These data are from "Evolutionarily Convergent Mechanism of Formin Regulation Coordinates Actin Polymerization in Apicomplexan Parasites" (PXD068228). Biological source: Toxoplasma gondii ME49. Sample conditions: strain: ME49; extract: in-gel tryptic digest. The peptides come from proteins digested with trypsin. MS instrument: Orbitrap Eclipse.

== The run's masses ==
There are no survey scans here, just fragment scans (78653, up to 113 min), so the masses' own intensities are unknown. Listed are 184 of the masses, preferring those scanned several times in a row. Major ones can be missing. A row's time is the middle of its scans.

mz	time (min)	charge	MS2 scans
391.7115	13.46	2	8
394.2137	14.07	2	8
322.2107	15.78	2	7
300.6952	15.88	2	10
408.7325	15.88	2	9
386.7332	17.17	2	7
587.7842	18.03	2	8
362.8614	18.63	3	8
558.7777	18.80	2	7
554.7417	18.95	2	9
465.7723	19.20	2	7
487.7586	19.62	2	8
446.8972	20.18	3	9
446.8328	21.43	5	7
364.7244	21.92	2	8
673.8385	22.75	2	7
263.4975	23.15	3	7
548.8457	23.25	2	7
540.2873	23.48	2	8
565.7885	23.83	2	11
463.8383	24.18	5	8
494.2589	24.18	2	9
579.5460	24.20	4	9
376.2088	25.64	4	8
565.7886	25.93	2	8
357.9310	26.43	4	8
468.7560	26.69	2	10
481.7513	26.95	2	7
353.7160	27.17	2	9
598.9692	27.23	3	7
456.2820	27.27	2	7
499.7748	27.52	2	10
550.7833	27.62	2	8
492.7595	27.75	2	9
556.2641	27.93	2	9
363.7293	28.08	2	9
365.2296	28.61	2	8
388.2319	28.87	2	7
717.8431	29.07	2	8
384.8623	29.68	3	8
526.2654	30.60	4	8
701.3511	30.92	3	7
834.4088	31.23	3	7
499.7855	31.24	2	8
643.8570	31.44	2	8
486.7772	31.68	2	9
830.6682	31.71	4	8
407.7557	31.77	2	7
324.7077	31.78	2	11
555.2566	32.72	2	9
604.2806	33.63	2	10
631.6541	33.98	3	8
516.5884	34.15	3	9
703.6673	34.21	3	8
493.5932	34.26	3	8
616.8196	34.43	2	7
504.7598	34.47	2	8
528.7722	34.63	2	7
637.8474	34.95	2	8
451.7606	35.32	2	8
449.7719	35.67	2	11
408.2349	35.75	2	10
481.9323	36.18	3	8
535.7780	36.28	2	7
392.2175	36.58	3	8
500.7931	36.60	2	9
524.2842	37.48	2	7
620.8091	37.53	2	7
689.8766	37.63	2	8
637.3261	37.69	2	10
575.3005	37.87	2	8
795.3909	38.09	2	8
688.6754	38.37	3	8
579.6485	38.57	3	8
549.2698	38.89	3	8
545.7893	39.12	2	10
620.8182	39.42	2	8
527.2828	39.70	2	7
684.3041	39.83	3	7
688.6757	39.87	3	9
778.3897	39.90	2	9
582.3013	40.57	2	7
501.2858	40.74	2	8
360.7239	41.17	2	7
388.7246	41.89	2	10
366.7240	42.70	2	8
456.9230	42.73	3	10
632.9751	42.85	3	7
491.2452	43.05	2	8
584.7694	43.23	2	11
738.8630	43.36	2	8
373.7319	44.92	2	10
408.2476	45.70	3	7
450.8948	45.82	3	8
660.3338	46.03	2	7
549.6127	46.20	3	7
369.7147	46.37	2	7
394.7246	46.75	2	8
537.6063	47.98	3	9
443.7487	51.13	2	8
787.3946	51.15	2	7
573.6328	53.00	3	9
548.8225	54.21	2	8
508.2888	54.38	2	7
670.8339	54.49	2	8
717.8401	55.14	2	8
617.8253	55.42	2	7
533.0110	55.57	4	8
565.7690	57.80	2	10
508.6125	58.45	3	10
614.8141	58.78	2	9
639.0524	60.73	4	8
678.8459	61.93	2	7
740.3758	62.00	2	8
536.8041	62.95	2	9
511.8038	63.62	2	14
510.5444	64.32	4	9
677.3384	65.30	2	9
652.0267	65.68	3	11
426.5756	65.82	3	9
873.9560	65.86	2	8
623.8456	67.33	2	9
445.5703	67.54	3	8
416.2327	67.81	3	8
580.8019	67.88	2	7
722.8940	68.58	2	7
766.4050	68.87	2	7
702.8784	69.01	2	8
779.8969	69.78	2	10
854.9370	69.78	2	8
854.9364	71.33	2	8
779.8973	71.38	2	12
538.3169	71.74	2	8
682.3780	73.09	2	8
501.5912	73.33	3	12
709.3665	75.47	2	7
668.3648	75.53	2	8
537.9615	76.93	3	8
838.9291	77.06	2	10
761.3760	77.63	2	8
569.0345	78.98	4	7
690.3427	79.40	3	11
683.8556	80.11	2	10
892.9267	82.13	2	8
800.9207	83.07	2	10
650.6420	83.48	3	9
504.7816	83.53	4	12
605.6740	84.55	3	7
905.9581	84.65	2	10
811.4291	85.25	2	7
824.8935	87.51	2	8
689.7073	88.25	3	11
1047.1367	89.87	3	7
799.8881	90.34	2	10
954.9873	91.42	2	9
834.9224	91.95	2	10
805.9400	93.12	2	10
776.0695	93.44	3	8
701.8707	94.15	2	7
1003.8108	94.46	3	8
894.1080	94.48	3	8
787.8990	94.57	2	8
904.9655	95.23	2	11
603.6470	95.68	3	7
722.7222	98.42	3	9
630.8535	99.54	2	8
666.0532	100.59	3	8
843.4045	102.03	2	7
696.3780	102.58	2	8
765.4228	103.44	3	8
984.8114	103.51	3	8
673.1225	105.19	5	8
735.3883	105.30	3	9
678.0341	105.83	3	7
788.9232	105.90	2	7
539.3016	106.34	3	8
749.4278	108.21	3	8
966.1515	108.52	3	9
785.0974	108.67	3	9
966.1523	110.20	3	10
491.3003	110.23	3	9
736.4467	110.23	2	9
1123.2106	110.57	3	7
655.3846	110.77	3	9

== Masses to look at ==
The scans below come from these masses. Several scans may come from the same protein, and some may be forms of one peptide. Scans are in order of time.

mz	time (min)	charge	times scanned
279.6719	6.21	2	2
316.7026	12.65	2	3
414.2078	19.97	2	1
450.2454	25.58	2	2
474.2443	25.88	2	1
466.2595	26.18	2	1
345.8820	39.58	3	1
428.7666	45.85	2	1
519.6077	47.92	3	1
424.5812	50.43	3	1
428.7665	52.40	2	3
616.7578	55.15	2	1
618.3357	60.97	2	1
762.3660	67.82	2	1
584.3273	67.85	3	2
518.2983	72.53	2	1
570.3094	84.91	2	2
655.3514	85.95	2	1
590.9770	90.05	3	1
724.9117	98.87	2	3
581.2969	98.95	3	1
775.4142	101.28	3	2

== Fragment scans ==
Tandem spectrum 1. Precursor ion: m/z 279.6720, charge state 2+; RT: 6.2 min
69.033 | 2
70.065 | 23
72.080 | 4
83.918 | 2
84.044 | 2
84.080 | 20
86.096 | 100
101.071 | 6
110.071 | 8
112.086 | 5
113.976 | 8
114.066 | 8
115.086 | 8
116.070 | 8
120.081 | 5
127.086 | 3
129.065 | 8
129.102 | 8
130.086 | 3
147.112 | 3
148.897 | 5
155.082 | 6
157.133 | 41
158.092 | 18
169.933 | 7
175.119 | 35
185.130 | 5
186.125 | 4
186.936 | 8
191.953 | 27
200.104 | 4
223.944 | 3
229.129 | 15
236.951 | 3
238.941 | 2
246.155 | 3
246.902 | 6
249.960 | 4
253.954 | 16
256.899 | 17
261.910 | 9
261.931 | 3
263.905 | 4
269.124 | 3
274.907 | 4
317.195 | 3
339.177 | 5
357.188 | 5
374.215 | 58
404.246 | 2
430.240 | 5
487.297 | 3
Likeliest peptide: not identified

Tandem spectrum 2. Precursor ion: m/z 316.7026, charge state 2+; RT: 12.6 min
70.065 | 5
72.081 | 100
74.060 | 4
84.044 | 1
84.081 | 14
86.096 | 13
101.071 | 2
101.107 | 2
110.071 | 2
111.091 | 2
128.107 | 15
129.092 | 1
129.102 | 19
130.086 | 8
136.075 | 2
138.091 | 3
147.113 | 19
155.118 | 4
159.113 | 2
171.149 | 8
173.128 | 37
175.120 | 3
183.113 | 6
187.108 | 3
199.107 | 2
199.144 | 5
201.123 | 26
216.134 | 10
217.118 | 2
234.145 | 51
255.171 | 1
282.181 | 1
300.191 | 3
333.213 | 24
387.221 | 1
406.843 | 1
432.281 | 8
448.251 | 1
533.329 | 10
Likeliest peptide: no peptide assigned

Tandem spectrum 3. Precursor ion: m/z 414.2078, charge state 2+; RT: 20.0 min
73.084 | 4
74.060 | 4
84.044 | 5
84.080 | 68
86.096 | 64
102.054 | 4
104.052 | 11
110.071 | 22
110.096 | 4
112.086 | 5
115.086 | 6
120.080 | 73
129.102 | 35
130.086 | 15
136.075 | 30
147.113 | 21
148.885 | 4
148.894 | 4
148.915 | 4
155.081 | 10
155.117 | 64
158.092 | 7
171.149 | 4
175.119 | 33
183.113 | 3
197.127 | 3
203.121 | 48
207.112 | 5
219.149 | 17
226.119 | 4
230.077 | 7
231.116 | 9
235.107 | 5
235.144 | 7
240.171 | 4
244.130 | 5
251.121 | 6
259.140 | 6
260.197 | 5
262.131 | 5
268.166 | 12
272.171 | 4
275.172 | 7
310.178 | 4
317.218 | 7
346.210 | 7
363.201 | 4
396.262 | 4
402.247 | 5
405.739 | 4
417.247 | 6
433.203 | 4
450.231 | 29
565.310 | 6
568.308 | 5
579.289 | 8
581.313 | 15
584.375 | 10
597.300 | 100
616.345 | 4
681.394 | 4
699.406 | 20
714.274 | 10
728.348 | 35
Likeliest peptide: VMFSSTR
Match confidence: 0.99
Fragment annotation: y1 = 175.119; y3 = 363.201; y4 = 450.231; y5 = 597.300; y6 = 728.348; b2 = 231.116; y1-NH3 = 158.092; y2-NH3 = 259.140; y4-NH3 = 433.203; y5-H2O = 579.289; a2 = 203.121; T immonium = 74.060; M immonium = 104.052; R-NH3 immonium = 112.086; F immonium = 120.080

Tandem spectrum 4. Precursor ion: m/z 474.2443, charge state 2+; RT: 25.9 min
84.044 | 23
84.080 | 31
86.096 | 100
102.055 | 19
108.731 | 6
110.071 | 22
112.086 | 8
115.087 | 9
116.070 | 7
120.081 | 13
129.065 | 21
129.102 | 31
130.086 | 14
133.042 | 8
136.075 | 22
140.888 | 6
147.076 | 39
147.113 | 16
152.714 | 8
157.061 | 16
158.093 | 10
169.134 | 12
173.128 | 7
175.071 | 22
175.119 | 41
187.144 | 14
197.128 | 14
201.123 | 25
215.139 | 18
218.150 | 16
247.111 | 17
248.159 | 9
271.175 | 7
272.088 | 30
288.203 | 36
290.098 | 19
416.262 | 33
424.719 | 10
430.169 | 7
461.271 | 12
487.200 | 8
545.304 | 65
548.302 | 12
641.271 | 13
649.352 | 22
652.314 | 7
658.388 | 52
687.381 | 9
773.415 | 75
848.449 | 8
Likeliest peptide: SSSTPAELR
Match confidence: 0.45
Could also be: other, 0.55
Fragment annotation: y1 = 175.119; y2 = 288.203; y7 = 773.415; b2 = 175.071; y1-NH3 = 158.093; y2-NH3 = 271.175; b2-H2O = 157.061; a2 = 147.076; E-H2O immonium = 84.044; L/I immonium = 86.096; E immonium = 102.055; R-NH3 immonium = 112.086
Probable second peptide in the scan: APTC[Carbamidomethyl]GATITSSGVAK/3 at m/z 474.24, with y1 = 147.113; y2 = 218.150; y5 = 461.271; b5 = 487.200; y6 = 548.302; y7 = 649.352

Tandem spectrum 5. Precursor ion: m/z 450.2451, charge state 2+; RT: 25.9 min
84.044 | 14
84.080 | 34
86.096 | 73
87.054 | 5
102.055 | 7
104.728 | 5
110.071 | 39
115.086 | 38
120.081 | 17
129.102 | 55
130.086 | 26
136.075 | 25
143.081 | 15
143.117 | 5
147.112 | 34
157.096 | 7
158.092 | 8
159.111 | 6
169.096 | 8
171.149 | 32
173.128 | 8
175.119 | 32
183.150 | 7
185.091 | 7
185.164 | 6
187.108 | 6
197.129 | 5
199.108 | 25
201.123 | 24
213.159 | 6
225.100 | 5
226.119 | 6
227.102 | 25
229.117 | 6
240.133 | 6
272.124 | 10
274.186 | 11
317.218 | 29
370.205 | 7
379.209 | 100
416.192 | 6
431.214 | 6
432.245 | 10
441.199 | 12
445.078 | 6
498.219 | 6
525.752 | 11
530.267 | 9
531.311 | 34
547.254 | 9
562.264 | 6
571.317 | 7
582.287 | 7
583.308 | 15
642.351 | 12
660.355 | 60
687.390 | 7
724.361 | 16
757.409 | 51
Likeliest peptide: AAPEVDGLK
Match confidence: 0.99
Fragment annotation: y1 = 147.112; y3 = 317.218; y4 = 432.245; y5 = 531.311; y6 = 660.355; y7 = 757.409; y7++ = 379.209; b2 = 143.081; b3 = 240.133; y1-H2O = 129.102; y1-NH3 = 130.086; y6-H2O = 642.351; y7-H2O++ = 370.205; a2 = 115.086; internal AP = 169.096; internal PE-CO = 199.108; internal EV-CO = 201.123; internal PE = 227.102; internal EV = 229.117; internal VDG = 272.124; internal PEVD = 441.199; internal PEVDG = 498.219; E-H2O immonium = 84.044; K-NH3 immonium = 84.080; L/I immonium = 86.096; E immonium = 102.055

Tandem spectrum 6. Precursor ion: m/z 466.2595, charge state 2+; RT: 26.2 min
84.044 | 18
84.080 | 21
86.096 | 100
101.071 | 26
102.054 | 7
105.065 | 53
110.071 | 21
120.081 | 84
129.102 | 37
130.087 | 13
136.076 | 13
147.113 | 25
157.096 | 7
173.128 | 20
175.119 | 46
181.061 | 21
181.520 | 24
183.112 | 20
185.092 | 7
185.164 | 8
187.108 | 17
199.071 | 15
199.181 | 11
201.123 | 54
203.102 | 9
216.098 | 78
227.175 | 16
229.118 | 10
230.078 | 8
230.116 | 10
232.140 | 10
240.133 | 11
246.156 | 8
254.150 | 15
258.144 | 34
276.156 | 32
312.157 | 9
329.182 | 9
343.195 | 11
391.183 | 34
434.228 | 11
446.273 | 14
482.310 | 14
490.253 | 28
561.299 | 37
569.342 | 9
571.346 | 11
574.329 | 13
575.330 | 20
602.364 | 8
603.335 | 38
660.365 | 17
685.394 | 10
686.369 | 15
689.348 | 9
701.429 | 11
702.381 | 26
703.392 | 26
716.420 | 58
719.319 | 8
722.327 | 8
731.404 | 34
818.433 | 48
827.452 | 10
Likeliest peptide: SQLLVDEK
Match confidence: 0.99
Fragment annotation: y1 = 147.113; y2 = 276.156; y3 = 391.183; y4 = 490.253; y5 = 603.335; y6 = 716.420; b2 = 216.098; b3 = 329.182; y1-H2O = 129.102; y1-NH3 = 130.087; y2-H2O = 258.144; y7-NH3 = 827.452; b2-NH3 = 199.071; b3-NH3 = 312.157; E-H2O immonium = 84.044; K-NH3 immonium = 84.080; L/I immonium = 86.096; Q immonium = 101.071; E immonium = 102.054

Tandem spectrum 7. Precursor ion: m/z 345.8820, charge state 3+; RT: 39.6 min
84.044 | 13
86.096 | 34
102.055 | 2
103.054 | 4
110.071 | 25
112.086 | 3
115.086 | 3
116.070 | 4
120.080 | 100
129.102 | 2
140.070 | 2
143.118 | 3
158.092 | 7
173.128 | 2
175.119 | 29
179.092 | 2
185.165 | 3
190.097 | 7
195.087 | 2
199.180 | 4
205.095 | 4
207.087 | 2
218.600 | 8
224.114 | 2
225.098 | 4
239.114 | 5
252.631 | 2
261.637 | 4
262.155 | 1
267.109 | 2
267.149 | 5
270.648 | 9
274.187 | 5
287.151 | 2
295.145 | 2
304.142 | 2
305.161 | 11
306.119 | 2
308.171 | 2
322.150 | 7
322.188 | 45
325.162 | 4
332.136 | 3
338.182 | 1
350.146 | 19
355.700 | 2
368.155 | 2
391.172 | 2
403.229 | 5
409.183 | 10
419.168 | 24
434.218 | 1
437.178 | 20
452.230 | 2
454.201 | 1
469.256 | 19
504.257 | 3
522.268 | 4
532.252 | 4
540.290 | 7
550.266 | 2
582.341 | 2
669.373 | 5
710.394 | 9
Likeliest peptide: LLVGIHEVR
Match confidence: 0.99
Fragment annotation: y1 = 175.119; y2 = 274.187; y3 = 403.229; y4 = 540.290; y4++ = 270.648; y6 = 710.394; y6++ = 355.700; y1-NH3 = 158.092; a2 = 199.180; internal GIH = 308.171; E-H2O immonium = 84.044; L/I immonium = 86.096; E immonium = 102.055; H immonium = 110.071; R-NH3 immonium = 112.086

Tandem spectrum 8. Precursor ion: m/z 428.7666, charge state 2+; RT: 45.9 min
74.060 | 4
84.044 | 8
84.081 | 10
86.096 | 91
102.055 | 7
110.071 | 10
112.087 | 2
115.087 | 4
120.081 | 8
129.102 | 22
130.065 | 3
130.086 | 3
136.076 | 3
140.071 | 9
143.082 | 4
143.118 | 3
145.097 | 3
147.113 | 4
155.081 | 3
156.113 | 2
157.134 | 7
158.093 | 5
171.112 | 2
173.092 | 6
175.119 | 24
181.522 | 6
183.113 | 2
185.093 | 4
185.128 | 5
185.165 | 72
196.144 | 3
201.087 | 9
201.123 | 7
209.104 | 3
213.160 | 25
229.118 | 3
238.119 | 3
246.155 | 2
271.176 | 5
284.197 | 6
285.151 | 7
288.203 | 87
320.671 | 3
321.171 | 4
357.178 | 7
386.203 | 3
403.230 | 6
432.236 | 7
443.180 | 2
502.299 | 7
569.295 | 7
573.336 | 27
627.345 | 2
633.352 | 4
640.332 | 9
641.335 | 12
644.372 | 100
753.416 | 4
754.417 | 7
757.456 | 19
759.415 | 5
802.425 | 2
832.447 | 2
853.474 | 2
Likeliest peptide: VLAAVDLR
Match confidence: 0.99
Fragment annotation: y1 = 175.119; y2 = 288.203; y3 = 403.230; y4 = 502.299; y5 = 573.336; y6 = 644.372; y7 = 757.456; b2 = 213.160; b3 = 284.197; y1-NH3 = 158.093; y2-NH3 = 271.176; y3-NH3 = 386.203; y6-NH3 = 627.345; a2 = 185.165; internal AA-CO = 115.087; internal AA = 143.082; internal AV-CO = 143.118; internal LA-CO = 157.134; internal AV = 171.112; internal LA = 185.128; internal DL-CO = 201.123; internal DL = 229.118; internal AAVD = 357.178; L/I immonium = 86.096; R-NH3 immonium = 112.087
Probable second peptide in the scan: ETAEVIAHWAR/3 at m/z 428.22, with y2 = 246.155; y3 = 432.236; y4 = 569.295; y5 = 640.332; y6 = 753.416

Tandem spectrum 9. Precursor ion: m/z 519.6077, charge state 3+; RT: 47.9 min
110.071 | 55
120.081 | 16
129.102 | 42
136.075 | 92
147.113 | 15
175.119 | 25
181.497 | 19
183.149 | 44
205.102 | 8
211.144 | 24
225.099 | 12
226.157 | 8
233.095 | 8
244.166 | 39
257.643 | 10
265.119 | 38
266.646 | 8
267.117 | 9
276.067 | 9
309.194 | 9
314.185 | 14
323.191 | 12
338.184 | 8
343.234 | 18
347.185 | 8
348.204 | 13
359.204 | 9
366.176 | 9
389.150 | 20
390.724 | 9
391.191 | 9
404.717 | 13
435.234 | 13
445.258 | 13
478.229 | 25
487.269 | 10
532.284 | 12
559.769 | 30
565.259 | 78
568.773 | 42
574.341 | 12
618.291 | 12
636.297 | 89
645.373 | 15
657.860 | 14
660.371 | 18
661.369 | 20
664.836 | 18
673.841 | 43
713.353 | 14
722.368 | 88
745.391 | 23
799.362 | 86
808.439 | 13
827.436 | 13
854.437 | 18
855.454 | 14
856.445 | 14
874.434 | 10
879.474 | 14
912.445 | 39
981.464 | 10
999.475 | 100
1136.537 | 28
Likeliest peptide: LPPLHSLYASSSER
Match confidence: 0.99
Fragment annotation: y1 = 175.119; y3 = 391.191; y4 = 478.229; y5 = 565.259; y6 = 636.297; y7 = 799.362; y8 = 912.445; y9 = 999.475; y10 = 1136.537; y10++ = 568.773; y12++ = 673.841; y13++ = 722.368; b2 = 211.144; b6 = 645.373; b6++ = 323.191; y6-H2O = 618.291; y9-H2O = 981.464; y10-H2O++ = 559.769; y12-H2O++ = 664.836; b6-H2O++ = 314.185; a2 = 183.149; internal HS = 225.099; internal LHS = 338.184; internal PLH = 348.204; internal PLHS = 435.234; internal PPLH = 445.258; H immonium = 110.071; Y immonium = 136.075

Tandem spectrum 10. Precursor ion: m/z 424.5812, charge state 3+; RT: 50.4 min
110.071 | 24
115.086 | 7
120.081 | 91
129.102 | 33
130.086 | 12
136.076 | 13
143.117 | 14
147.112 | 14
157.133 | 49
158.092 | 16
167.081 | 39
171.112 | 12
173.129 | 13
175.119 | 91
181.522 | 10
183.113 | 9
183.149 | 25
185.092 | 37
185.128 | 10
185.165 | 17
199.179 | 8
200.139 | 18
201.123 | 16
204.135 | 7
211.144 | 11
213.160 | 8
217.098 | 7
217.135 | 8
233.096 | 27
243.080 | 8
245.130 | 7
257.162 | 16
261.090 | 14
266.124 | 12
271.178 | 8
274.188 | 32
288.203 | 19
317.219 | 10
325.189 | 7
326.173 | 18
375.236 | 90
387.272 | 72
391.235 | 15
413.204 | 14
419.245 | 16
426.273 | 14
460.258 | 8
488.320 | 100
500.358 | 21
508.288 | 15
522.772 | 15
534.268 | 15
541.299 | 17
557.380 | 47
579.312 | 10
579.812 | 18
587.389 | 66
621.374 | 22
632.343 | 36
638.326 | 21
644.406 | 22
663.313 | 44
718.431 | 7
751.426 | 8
Likeliest peptide: KSPLDSSGLIVR
Match confidence: 0.99
Fragment annotation: y1 = 175.119; y2 = 274.188; y3 = 387.272; y4 = 500.358; y5 = 557.380; y6 = 644.406; b4 = 426.273; b5 = 541.299; y1-NH3 = 158.092; y2-NH3 = 257.162; internal PLD = 326.173; internal SPLD = 413.204
Probable second peptide in the scan: EMVLSIR/2 at m/z 424.24, with b2 = 261.090; y2 = 288.203; y3 = 375.236; y4 = 488.320; y5 = 587.389; y6 = 718.431

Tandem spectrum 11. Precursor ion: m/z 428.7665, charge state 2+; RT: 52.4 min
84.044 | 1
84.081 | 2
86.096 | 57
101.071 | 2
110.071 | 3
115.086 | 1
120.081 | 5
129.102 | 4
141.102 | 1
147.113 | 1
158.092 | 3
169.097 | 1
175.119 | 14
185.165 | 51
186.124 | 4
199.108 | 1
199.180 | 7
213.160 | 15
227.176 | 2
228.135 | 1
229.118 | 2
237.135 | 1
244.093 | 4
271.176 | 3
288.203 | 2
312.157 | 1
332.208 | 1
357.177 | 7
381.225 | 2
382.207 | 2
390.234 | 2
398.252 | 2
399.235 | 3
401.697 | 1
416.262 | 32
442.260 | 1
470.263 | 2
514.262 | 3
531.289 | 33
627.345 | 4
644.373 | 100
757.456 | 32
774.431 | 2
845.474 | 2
The same precursor as scan 8, but 7 min later. The peaks in common include scan 8's b2, y1, y2, y6 and y7.
Likeliest peptide: VLAAVDLR
Match confidence: 0.95
Fragment annotation: y1 = 175.119; y2 = 288.203; y6 = 644.373; y7 = 757.456; b2 = 213.160; y1-NH3 = 158.092; y2-NH3 = 271.176; y6-NH3 = 627.345; a2 = 185.165; internal DL = 229.118; internal AAVD = 357.177; L/I immonium = 86.096

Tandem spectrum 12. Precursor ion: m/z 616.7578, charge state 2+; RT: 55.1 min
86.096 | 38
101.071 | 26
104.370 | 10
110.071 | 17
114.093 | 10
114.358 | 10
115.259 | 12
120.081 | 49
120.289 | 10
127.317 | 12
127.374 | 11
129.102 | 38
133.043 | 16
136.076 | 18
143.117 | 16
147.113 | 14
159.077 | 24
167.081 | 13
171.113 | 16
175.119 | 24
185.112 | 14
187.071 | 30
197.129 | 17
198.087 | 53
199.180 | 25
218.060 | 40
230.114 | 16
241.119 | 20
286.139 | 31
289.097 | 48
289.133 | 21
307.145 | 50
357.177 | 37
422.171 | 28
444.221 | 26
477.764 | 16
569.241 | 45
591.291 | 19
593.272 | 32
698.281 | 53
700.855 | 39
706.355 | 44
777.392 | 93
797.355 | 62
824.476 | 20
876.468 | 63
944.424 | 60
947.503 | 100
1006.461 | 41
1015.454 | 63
Likeliest peptide: GC[Carbamidomethyl]AFVEFDC[Carbamidomethyl]K
Match confidence: 0.99
Fragment annotation: y1 = 147.113; y2 = 307.145; y3 = 422.171; y4 = 569.241; y5 = 698.281; y6 = 797.355; y7 = 944.424; y8 = 1015.454; b2 = 218.060; b3 = 289.097; y1-H2O = 129.102; y2-H2O = 289.133; F immonium = 120.081; C(cam) immonium = 133.043

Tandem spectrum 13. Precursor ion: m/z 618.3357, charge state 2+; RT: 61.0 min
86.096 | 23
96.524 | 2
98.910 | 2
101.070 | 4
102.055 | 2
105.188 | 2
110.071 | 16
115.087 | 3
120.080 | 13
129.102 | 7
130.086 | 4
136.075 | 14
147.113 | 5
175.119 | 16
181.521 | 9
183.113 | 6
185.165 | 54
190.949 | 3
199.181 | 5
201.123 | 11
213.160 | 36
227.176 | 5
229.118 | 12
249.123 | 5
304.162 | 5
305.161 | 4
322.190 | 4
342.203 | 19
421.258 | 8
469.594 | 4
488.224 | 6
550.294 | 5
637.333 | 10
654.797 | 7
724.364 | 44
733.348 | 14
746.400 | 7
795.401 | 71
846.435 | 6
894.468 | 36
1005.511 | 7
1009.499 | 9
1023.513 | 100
Likeliest peptide: LVEVASSEVFR
Match confidence: 0.99
Fragment annotation: y1 = 175.119; y2 = 322.190; y3 = 421.258; y4 = 550.294; y5 = 637.333; y6 = 724.364; y7 = 795.401; y8 = 894.468; y9 = 1023.513; b2 = 213.160; b3 = 342.203; y2-NH3 = 305.161; y9-H2O = 1005.511; a2 = 185.165; internal VE-CO = 201.123; internal VE = 229.118; L/I immonium = 86.096; E immonium = 102.055; F immonium = 120.080

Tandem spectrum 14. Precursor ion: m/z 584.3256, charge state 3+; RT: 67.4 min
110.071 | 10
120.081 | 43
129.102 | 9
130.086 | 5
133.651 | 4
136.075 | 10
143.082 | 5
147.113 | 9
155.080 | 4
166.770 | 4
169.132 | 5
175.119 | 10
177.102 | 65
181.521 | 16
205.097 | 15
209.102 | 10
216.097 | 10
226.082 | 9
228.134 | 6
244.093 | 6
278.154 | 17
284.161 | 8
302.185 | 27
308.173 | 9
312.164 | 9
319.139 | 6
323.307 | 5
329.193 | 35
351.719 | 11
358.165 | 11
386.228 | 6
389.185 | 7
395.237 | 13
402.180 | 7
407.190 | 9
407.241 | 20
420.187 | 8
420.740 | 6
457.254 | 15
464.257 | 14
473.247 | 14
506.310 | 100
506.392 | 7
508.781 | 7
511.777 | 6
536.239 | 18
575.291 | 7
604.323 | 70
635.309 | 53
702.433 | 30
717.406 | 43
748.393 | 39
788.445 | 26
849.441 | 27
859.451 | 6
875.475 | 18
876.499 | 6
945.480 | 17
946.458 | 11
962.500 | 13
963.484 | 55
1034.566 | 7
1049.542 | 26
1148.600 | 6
Likeliest peptide: HAVVVPVSSSALFQPGR
Match confidence: 0.99
Fragment annotation: y1 = 175.119; y3 = 329.193; y4 = 457.254; y5 = 604.323; y6 = 717.406; y7 = 788.445; y8 = 875.475; y9 = 962.500; y10 = 1049.542; y11 = 1148.600; b2 = 209.102; b3 = 308.173; b4 = 407.241; b5 = 506.310; b6++ = 302.185; b7 = 702.433; b7++ = 351.719; b8++ = 395.237; b9 = 876.499; b11 = 1034.566; y3-NH3 = 312.164; y9-NH3 = 945.480; y9-NH3++ = 473.247; b8-H2O++ = 386.228; b11-H2O++ = 508.781; internal PVS = 284.161; H immonium = 110.071; F immonium = 120.081
Probable second peptide in the scan: GFNTLVEEMK/2 at m/z 584.29, with y1 = 147.113; b2 = 205.097; y2 = 278.154; b3 = 319.139; b4 = 420.187; y4 = 536.239; y5 = 635.309; y6 = 748.393; y7 = 849.441; y8 = 963.484

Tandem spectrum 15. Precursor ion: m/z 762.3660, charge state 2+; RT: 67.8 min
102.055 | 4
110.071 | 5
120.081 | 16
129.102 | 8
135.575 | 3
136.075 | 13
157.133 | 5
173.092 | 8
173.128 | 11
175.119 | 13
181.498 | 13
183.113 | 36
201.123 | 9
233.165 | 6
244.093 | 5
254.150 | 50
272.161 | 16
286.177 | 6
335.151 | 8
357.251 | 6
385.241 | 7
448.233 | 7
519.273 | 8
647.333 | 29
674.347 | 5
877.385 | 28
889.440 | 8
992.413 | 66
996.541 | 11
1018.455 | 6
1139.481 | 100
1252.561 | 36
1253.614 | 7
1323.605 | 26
Likeliest peptide: VTALFDDDQALC[Carbamidomethyl]R
Match confidence: 0.99
Fragment annotation: y1 = 175.119; y2 = 335.151; y3 = 448.233; y4 = 519.273; y8 = 992.413; y9 = 1139.481; y10 = 1252.561; y11 = 1323.605; b2 = 201.123; b3 = 272.161; b4 = 385.241; b6 = 647.333; b8 = 877.385; b2-H2O = 183.113; b3-H2O = 254.150; a2 = 173.128; a4 = 357.251; internal TA = 173.092; internal DQ = 244.093; internal TAL = 286.177; F immonium = 120.081

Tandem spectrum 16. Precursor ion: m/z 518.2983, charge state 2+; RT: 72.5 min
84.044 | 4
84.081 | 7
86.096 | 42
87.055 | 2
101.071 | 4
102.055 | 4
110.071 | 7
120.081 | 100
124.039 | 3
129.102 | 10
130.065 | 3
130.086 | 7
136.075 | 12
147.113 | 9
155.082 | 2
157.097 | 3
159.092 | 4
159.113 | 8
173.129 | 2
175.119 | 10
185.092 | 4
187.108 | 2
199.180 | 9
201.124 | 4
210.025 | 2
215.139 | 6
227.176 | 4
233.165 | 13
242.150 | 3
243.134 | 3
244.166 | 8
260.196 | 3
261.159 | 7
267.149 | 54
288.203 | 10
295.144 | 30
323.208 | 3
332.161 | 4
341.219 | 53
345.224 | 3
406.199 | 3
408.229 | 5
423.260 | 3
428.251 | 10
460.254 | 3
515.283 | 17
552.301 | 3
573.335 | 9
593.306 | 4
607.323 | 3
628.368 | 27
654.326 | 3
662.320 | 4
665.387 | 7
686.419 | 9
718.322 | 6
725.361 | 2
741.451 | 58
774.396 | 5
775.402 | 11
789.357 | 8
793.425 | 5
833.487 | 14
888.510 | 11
Likeliest peptide: FFLISSPPK
Match confidence: 0.99
Fragment annotation: y1 = 147.113; y2 = 244.166; y3 = 341.219; y4 = 428.251; y5 = 515.283; y6 = 628.368; y7 = 741.451; b2 = 295.144; b3 = 408.229; y1-H2O = 129.102; y1-NH3 = 130.086; y3-H2O = 323.208; a2 = 267.149; internal SP-CO = 157.097; internal IS-CO = 173.129; internal SP = 185.092; internal LI-CO = 199.180; internal IS = 201.124; internal LI = 227.176; internal FL-CO = 233.165; internal FL = 261.159; K-NH3 immonium = 84.081; L/I immonium = 86.096; F immonium = 120.081

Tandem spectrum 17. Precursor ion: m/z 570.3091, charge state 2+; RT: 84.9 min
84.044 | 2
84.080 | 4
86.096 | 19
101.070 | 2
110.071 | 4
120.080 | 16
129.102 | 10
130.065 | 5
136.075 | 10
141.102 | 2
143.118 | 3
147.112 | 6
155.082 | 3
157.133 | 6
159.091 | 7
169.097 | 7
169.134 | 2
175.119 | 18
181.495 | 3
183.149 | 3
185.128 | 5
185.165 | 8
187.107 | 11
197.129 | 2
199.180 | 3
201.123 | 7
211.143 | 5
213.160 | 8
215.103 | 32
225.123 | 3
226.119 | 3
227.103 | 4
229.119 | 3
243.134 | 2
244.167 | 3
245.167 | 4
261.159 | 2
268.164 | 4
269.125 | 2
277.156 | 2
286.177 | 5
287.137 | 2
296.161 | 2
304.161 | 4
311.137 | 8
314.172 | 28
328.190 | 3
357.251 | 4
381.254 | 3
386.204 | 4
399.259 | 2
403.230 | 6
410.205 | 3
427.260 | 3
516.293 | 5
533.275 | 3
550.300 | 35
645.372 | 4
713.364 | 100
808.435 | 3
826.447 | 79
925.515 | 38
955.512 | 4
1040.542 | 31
Likeliest peptide: VDVLYFVER
Match confidence: 0.99
Fragment annotation: y1 = 175.119; y2 = 304.161; y3 = 403.230; y4 = 550.300; y5 = 713.364; y6 = 826.447; y7 = 925.515; y8 = 1040.542; b2 = 215.103; b3 = 314.172; b4 = 427.260; y2-NH3 = 287.137; y3-NH3 = 386.204; y4-NH3 = 533.275; y6-H2O = 808.435; b3-H2O = 296.161; a2 = 187.107; a3 = 286.177; a4 = 399.259; internal VL-CO = 185.165; internal VE-CO = 201.123; internal VL = 213.160; internal VE = 229.119; internal LY = 277.156; internal YF = 311.137; internal DVL = 328.190; internal YFV = 410.205; E-H2O immonium = 84.044; L/I immonium = 86.096; F immonium = 120.080; Y immonium = 136.075

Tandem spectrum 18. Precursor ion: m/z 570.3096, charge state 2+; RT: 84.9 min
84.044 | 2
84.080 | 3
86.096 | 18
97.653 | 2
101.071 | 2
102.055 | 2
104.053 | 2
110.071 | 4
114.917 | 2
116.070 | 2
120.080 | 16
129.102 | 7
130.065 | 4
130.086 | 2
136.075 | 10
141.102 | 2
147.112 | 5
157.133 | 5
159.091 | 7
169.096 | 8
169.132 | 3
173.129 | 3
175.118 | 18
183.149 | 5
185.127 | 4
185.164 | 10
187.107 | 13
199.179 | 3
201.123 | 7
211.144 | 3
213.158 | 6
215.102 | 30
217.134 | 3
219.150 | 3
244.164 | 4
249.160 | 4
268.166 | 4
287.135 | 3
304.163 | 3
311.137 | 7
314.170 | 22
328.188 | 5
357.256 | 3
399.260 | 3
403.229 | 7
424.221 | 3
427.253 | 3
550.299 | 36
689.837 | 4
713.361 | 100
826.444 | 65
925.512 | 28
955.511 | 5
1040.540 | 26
Same precursor as scan 17 and at about the same time. Shared peaks include scan 17's y1, y2, y3, y4, y5, y6, y7 and y8.
Likeliest peptide: VDVLYFVER
Match confidence: 0.99
Fragment annotation: y1 = 175.118; y2 = 304.163; y3 = 403.229; y4 = 550.299; y5 = 713.361; y6 = 826.444; y7 = 925.512; y8 = 1040.540; b2 = 215.102; b3 = 314.170; b4 = 427.253; y2-NH3 = 287.135; a2 = 187.107; a4 = 399.260; internal VL-CO = 185.164; internal VL = 213.158; internal YF = 311.137; internal DVL = 328.188; internal LYF = 424.221; E-H2O immonium = 84.044; L/I immonium = 86.096; E immonium = 102.055; F immonium = 120.080; Y immonium = 136.075

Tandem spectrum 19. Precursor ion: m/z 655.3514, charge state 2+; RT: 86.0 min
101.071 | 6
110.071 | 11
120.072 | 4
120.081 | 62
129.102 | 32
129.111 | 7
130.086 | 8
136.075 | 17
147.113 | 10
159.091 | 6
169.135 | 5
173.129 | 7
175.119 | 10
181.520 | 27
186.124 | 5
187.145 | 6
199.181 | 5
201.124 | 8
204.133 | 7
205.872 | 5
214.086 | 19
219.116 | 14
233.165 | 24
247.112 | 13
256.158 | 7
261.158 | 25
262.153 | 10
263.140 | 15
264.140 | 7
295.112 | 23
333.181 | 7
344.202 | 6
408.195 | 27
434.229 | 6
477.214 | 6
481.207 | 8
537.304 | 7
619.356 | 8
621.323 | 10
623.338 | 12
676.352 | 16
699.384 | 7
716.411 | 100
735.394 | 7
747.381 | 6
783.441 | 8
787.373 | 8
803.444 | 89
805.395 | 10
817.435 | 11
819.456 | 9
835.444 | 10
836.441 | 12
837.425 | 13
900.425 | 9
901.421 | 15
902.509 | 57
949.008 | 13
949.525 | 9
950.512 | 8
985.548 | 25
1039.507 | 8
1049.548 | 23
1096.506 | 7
Likeliest peptide: IFM[Oxidation]VSPPFLSR
Match confidence: 0.99
Fragment annotation: y1 = 175.119; y2 = 262.153; y5 = 619.356; y6 = 716.411; y7 = 803.444; y8 = 902.509; y9 = 1049.548; b2 = 261.158; b3 = 408.195; y6-NH3 = 699.384; y9-CH4SO = 985.548; a2 = 233.165; internal LS-CO = 173.129; internal LS = 201.124; internal M[Oxidation]V-CO = 219.116; internal M[Oxidation]V = 247.112; internal FM[Oxidation] = 295.112; F immonium = 120.081

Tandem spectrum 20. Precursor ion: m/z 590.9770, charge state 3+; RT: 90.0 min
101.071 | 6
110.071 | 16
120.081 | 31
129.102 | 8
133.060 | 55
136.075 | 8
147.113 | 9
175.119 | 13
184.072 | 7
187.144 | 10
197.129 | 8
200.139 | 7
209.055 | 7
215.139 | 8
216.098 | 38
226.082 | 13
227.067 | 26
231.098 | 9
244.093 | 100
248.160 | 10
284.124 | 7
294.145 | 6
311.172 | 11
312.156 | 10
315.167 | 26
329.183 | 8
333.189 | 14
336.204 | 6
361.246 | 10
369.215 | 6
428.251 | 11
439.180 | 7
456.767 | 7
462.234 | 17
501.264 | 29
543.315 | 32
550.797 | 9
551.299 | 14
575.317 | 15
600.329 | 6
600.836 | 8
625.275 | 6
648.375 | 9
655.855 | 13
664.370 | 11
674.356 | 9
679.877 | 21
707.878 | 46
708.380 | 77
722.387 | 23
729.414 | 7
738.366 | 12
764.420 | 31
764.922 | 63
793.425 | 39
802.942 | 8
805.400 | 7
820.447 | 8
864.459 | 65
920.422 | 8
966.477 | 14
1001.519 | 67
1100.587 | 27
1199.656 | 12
Likeliest peptide: DQISQVVHAAFLEASR
Match confidence: 0.99
Fragment annotation: y1 = 175.119; y3 = 333.189; y4 = 462.234; y5 = 575.317; y6 = 722.387; y7 = 793.425; y8 = 864.459; y9 = 1001.519; y9++ = 501.264; y10 = 1100.587; y10++ = 550.797; y11 = 1199.656; y11++ = 600.329; y13++ = 707.878; y14++ = 764.420; b2 = 244.093; b2-H2O = 226.082; b2-NH3 = 227.067; a2 = 216.098; a3 = 329.183; internal SQV = 315.167; internal VVH = 336.204; internal ISQV = 428.251; Q immonium = 101.071; H immonium = 110.071; F immonium = 120.081; y11++ 13C = 600.836; y13++ 13C = 708.380

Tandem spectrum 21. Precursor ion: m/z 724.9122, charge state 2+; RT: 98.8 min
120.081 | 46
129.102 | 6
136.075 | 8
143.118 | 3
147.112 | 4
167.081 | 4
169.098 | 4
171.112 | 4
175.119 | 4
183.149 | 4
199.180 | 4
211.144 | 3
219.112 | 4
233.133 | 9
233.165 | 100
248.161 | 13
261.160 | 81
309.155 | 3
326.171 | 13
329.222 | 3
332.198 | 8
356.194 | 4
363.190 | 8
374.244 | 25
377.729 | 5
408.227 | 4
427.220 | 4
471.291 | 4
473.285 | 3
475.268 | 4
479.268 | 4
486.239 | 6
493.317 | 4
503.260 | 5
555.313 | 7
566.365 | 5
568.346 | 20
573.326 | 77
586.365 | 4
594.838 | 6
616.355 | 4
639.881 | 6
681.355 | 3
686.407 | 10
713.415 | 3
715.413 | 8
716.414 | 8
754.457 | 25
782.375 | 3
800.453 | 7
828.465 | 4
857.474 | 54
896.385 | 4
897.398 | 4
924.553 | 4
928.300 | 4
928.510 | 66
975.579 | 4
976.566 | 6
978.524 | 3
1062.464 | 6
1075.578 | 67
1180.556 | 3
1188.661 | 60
Likeliest peptide: FILFAGNLPLDTK
Match confidence: 0.99
Fragment annotation: y1 = 147.112; y2 = 248.161; y3 = 363.190; y5 = 573.326; y6 = 686.407; y7 = 800.453; y8 = 857.474; y9 = 928.510; y10 = 1075.578; y11 = 1188.661; y11++ = 594.838; b2 = 261.160; b3 = 374.244; y1-H2O = 129.102; y5-H2O = 555.313; a2 = 233.165; internal LP-CO = 183.149; internal LP = 211.144; internal FA = 219.112; internal PLD = 326.171; internal LFA = 332.198; internal AGNL = 356.194; internal PLDT = 427.220; F immonium = 120.081

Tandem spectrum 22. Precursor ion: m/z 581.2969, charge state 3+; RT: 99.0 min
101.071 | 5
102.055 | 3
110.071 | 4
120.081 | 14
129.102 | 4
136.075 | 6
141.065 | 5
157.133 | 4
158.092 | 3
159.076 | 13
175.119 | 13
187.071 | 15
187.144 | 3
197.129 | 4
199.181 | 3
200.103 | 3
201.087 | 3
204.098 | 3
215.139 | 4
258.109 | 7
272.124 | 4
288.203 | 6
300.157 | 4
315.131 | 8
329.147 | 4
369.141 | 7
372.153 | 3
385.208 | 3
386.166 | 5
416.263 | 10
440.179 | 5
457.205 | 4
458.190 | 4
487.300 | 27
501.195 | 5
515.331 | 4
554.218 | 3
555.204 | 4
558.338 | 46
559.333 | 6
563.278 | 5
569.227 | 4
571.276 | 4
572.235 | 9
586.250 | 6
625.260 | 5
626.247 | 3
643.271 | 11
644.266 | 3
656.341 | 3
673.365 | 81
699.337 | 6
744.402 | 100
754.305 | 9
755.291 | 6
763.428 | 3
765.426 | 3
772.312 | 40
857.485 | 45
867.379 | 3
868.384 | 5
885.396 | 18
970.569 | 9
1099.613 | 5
Likeliest peptide: DAQGEAAEILADAAQLR
Match confidence: 0.99
Fragment annotation: y1 = 175.119; y2 = 288.203; y3 = 416.263; y4 = 487.300; y5 = 558.338; y6 = 673.365; y7 = 744.402; y8 = 857.485; y9 = 970.569; y10 = 1099.613; b2 = 187.071; b3 = 315.131; b4 = 372.153; b5 = 501.195; b6 = 572.235; b7 = 643.271; b8 = 772.312; b9 = 885.396; y1-NH3 = 158.092; y6-NH3 = 656.341; b6-H2O = 554.218; b6-NH3 = 555.204; b7-H2O = 625.260; b7-NH3 = 626.247; b8-H2O = 754.305; b8-NH3 = 755.291; b9-H2O = 867.379; a2 = 159.076; internal AQ = 200.103; internal EA = 201.087; internal GEA = 258.109; internal EAA = 272.124; internal LAD = 300.157; internal GEAA = 329.147; internal AAEI = 385.208; internal AQGE = 386.166; Q immonium = 101.071; E immonium = 102.055

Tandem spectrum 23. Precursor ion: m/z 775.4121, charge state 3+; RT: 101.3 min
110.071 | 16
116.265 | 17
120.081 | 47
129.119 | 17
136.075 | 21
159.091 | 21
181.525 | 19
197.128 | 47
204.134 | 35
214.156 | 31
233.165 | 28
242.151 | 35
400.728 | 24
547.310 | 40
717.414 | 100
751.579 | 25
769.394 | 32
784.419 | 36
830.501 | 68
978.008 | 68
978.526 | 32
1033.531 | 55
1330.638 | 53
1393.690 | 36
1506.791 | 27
Likeliest peptide: QLQPLTHIDADDFIAVTLEGK
Match confidence: 0.90
Fragment annotation: y2 = 204.134; y5 = 547.310; y7 = 717.414; y8 = 830.501; y13 = 1393.690; y14 = 1506.791; y18++ = 978.008; b2 = 242.151; y19-NH3++ = 1033.531; b7-H2O++ = 400.728; b12-NH3 = 1330.638; a2 = 214.156; prec-H2O+++ = 769.394; H immonium = 110.071; F immonium = 120.081

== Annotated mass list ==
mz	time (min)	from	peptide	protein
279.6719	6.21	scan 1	unlabelled	-
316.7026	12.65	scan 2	unlabelled	-
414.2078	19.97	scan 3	VMFSSTR	Transmembrane protein (S8F294)
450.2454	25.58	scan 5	AAPEVDGLK	Cyclic nucleotide-binding domain-containing protein (A0A125YQM1)
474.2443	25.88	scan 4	SSSTPAELR (only a guess)	Cyclic nucleotide-binding domain-containing protein (A0A125YQM1), if the peptide is right
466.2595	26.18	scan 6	SQLLVDEK	Cyclic nucleotide-binding domain-containing protein (A0A125YQM1)
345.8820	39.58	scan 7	LLVGIHEVR	Cyclic nucleotide-binding domain-containing protein (A0A125YQM1)
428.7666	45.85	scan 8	VLAAVDLR	Cyclic nucleotide-binding domain-containing protein (A0A125YQM1)
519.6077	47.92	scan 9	LPPLHSLYASSSER	Cyclic nucleotide-binding domain-containing protein (A0A125YQM1)
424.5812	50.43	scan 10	KSPLDSSGLIVR	Cyclic nucleotide-binding domain-containing protein (A0A125YQM1)
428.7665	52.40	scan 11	VLAAVDLR	Cyclic nucleotide-binding domain-containing protein (A0A125YQM1)
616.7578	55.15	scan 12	GC[Carbamidomethyl]AFVEFDC[Carbamidomethyl]K	RNA recognition motif-containing protein (S8EU20)
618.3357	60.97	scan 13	LVEVASSEVFR	Cyclic nucleotide-binding domain-containing protein (A0A125YQM1)
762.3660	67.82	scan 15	VTALFDDDQALC[Carbamidomethyl]R	Cyclic nucleotide-binding domain-containing protein (A0A125YQM1)
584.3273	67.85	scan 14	HAVVVPVSSSALFQPGR	Cyclic nucleotide-binding domain-containing protein (A0A125YQM1)
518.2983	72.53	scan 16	FFLISSPPK	Cyclic nucleotide-binding domain-containing protein (A0A125YQM1)
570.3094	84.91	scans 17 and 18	VDVLYFVER	Cyclic nucleotide-binding domain-containing protein (A0A125YQM1)
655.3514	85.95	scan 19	IFM[Oxidation]VSPPFLSR	Cyclic nucleotide-binding domain-containing protein (A0A125YQM1)
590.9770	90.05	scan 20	DQISQVVHAAFLEASR	Cyclic nucleotide-binding domain-containing protein (A0A125YQM1)
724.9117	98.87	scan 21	FILFAGNLPLDTK	RNA recognition motif-containing protein (S8EU20)
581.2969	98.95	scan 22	DAQGEAAEILADAAQLR	Cyclic nucleotide-binding domain-containing protein (A0A125YQM1)
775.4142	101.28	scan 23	QLQPLTHIDADDFIAVTLEGK	Transmembrane protein (S8F294)

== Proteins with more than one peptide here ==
- Scans 3 and 23: 2 peptides of Transmembrane protein (TGME49_266810, S8F294). These scans cover residues 253-259 and 268-288 of its 316 residues.
- Scans 5, 6, 7, 8, 9, 10, 11, 13, 14, 15, 16, 17, 18, 19, 20 and 22: 14 peptides of Cyclic nucleotide-binding domain-containing protein (TGME49_295850, A0A125YQM1). These scans cover residues 188-196, 613-620, 710-718, 730-746, 796-825, 843-853, 895-911, 985-992, 1084-1094, 1196-1208, 1325-1336, 1463-1471 and 2789-2797 of its 3062 residues. Scan 4 may belong here too.
- Scans 12 and 21: 2 peptides of RNA recognition motif-containing protein (TGME49_223855, S8EU20). These scans cover residues 442-454 and 486-495 of its 565 residues.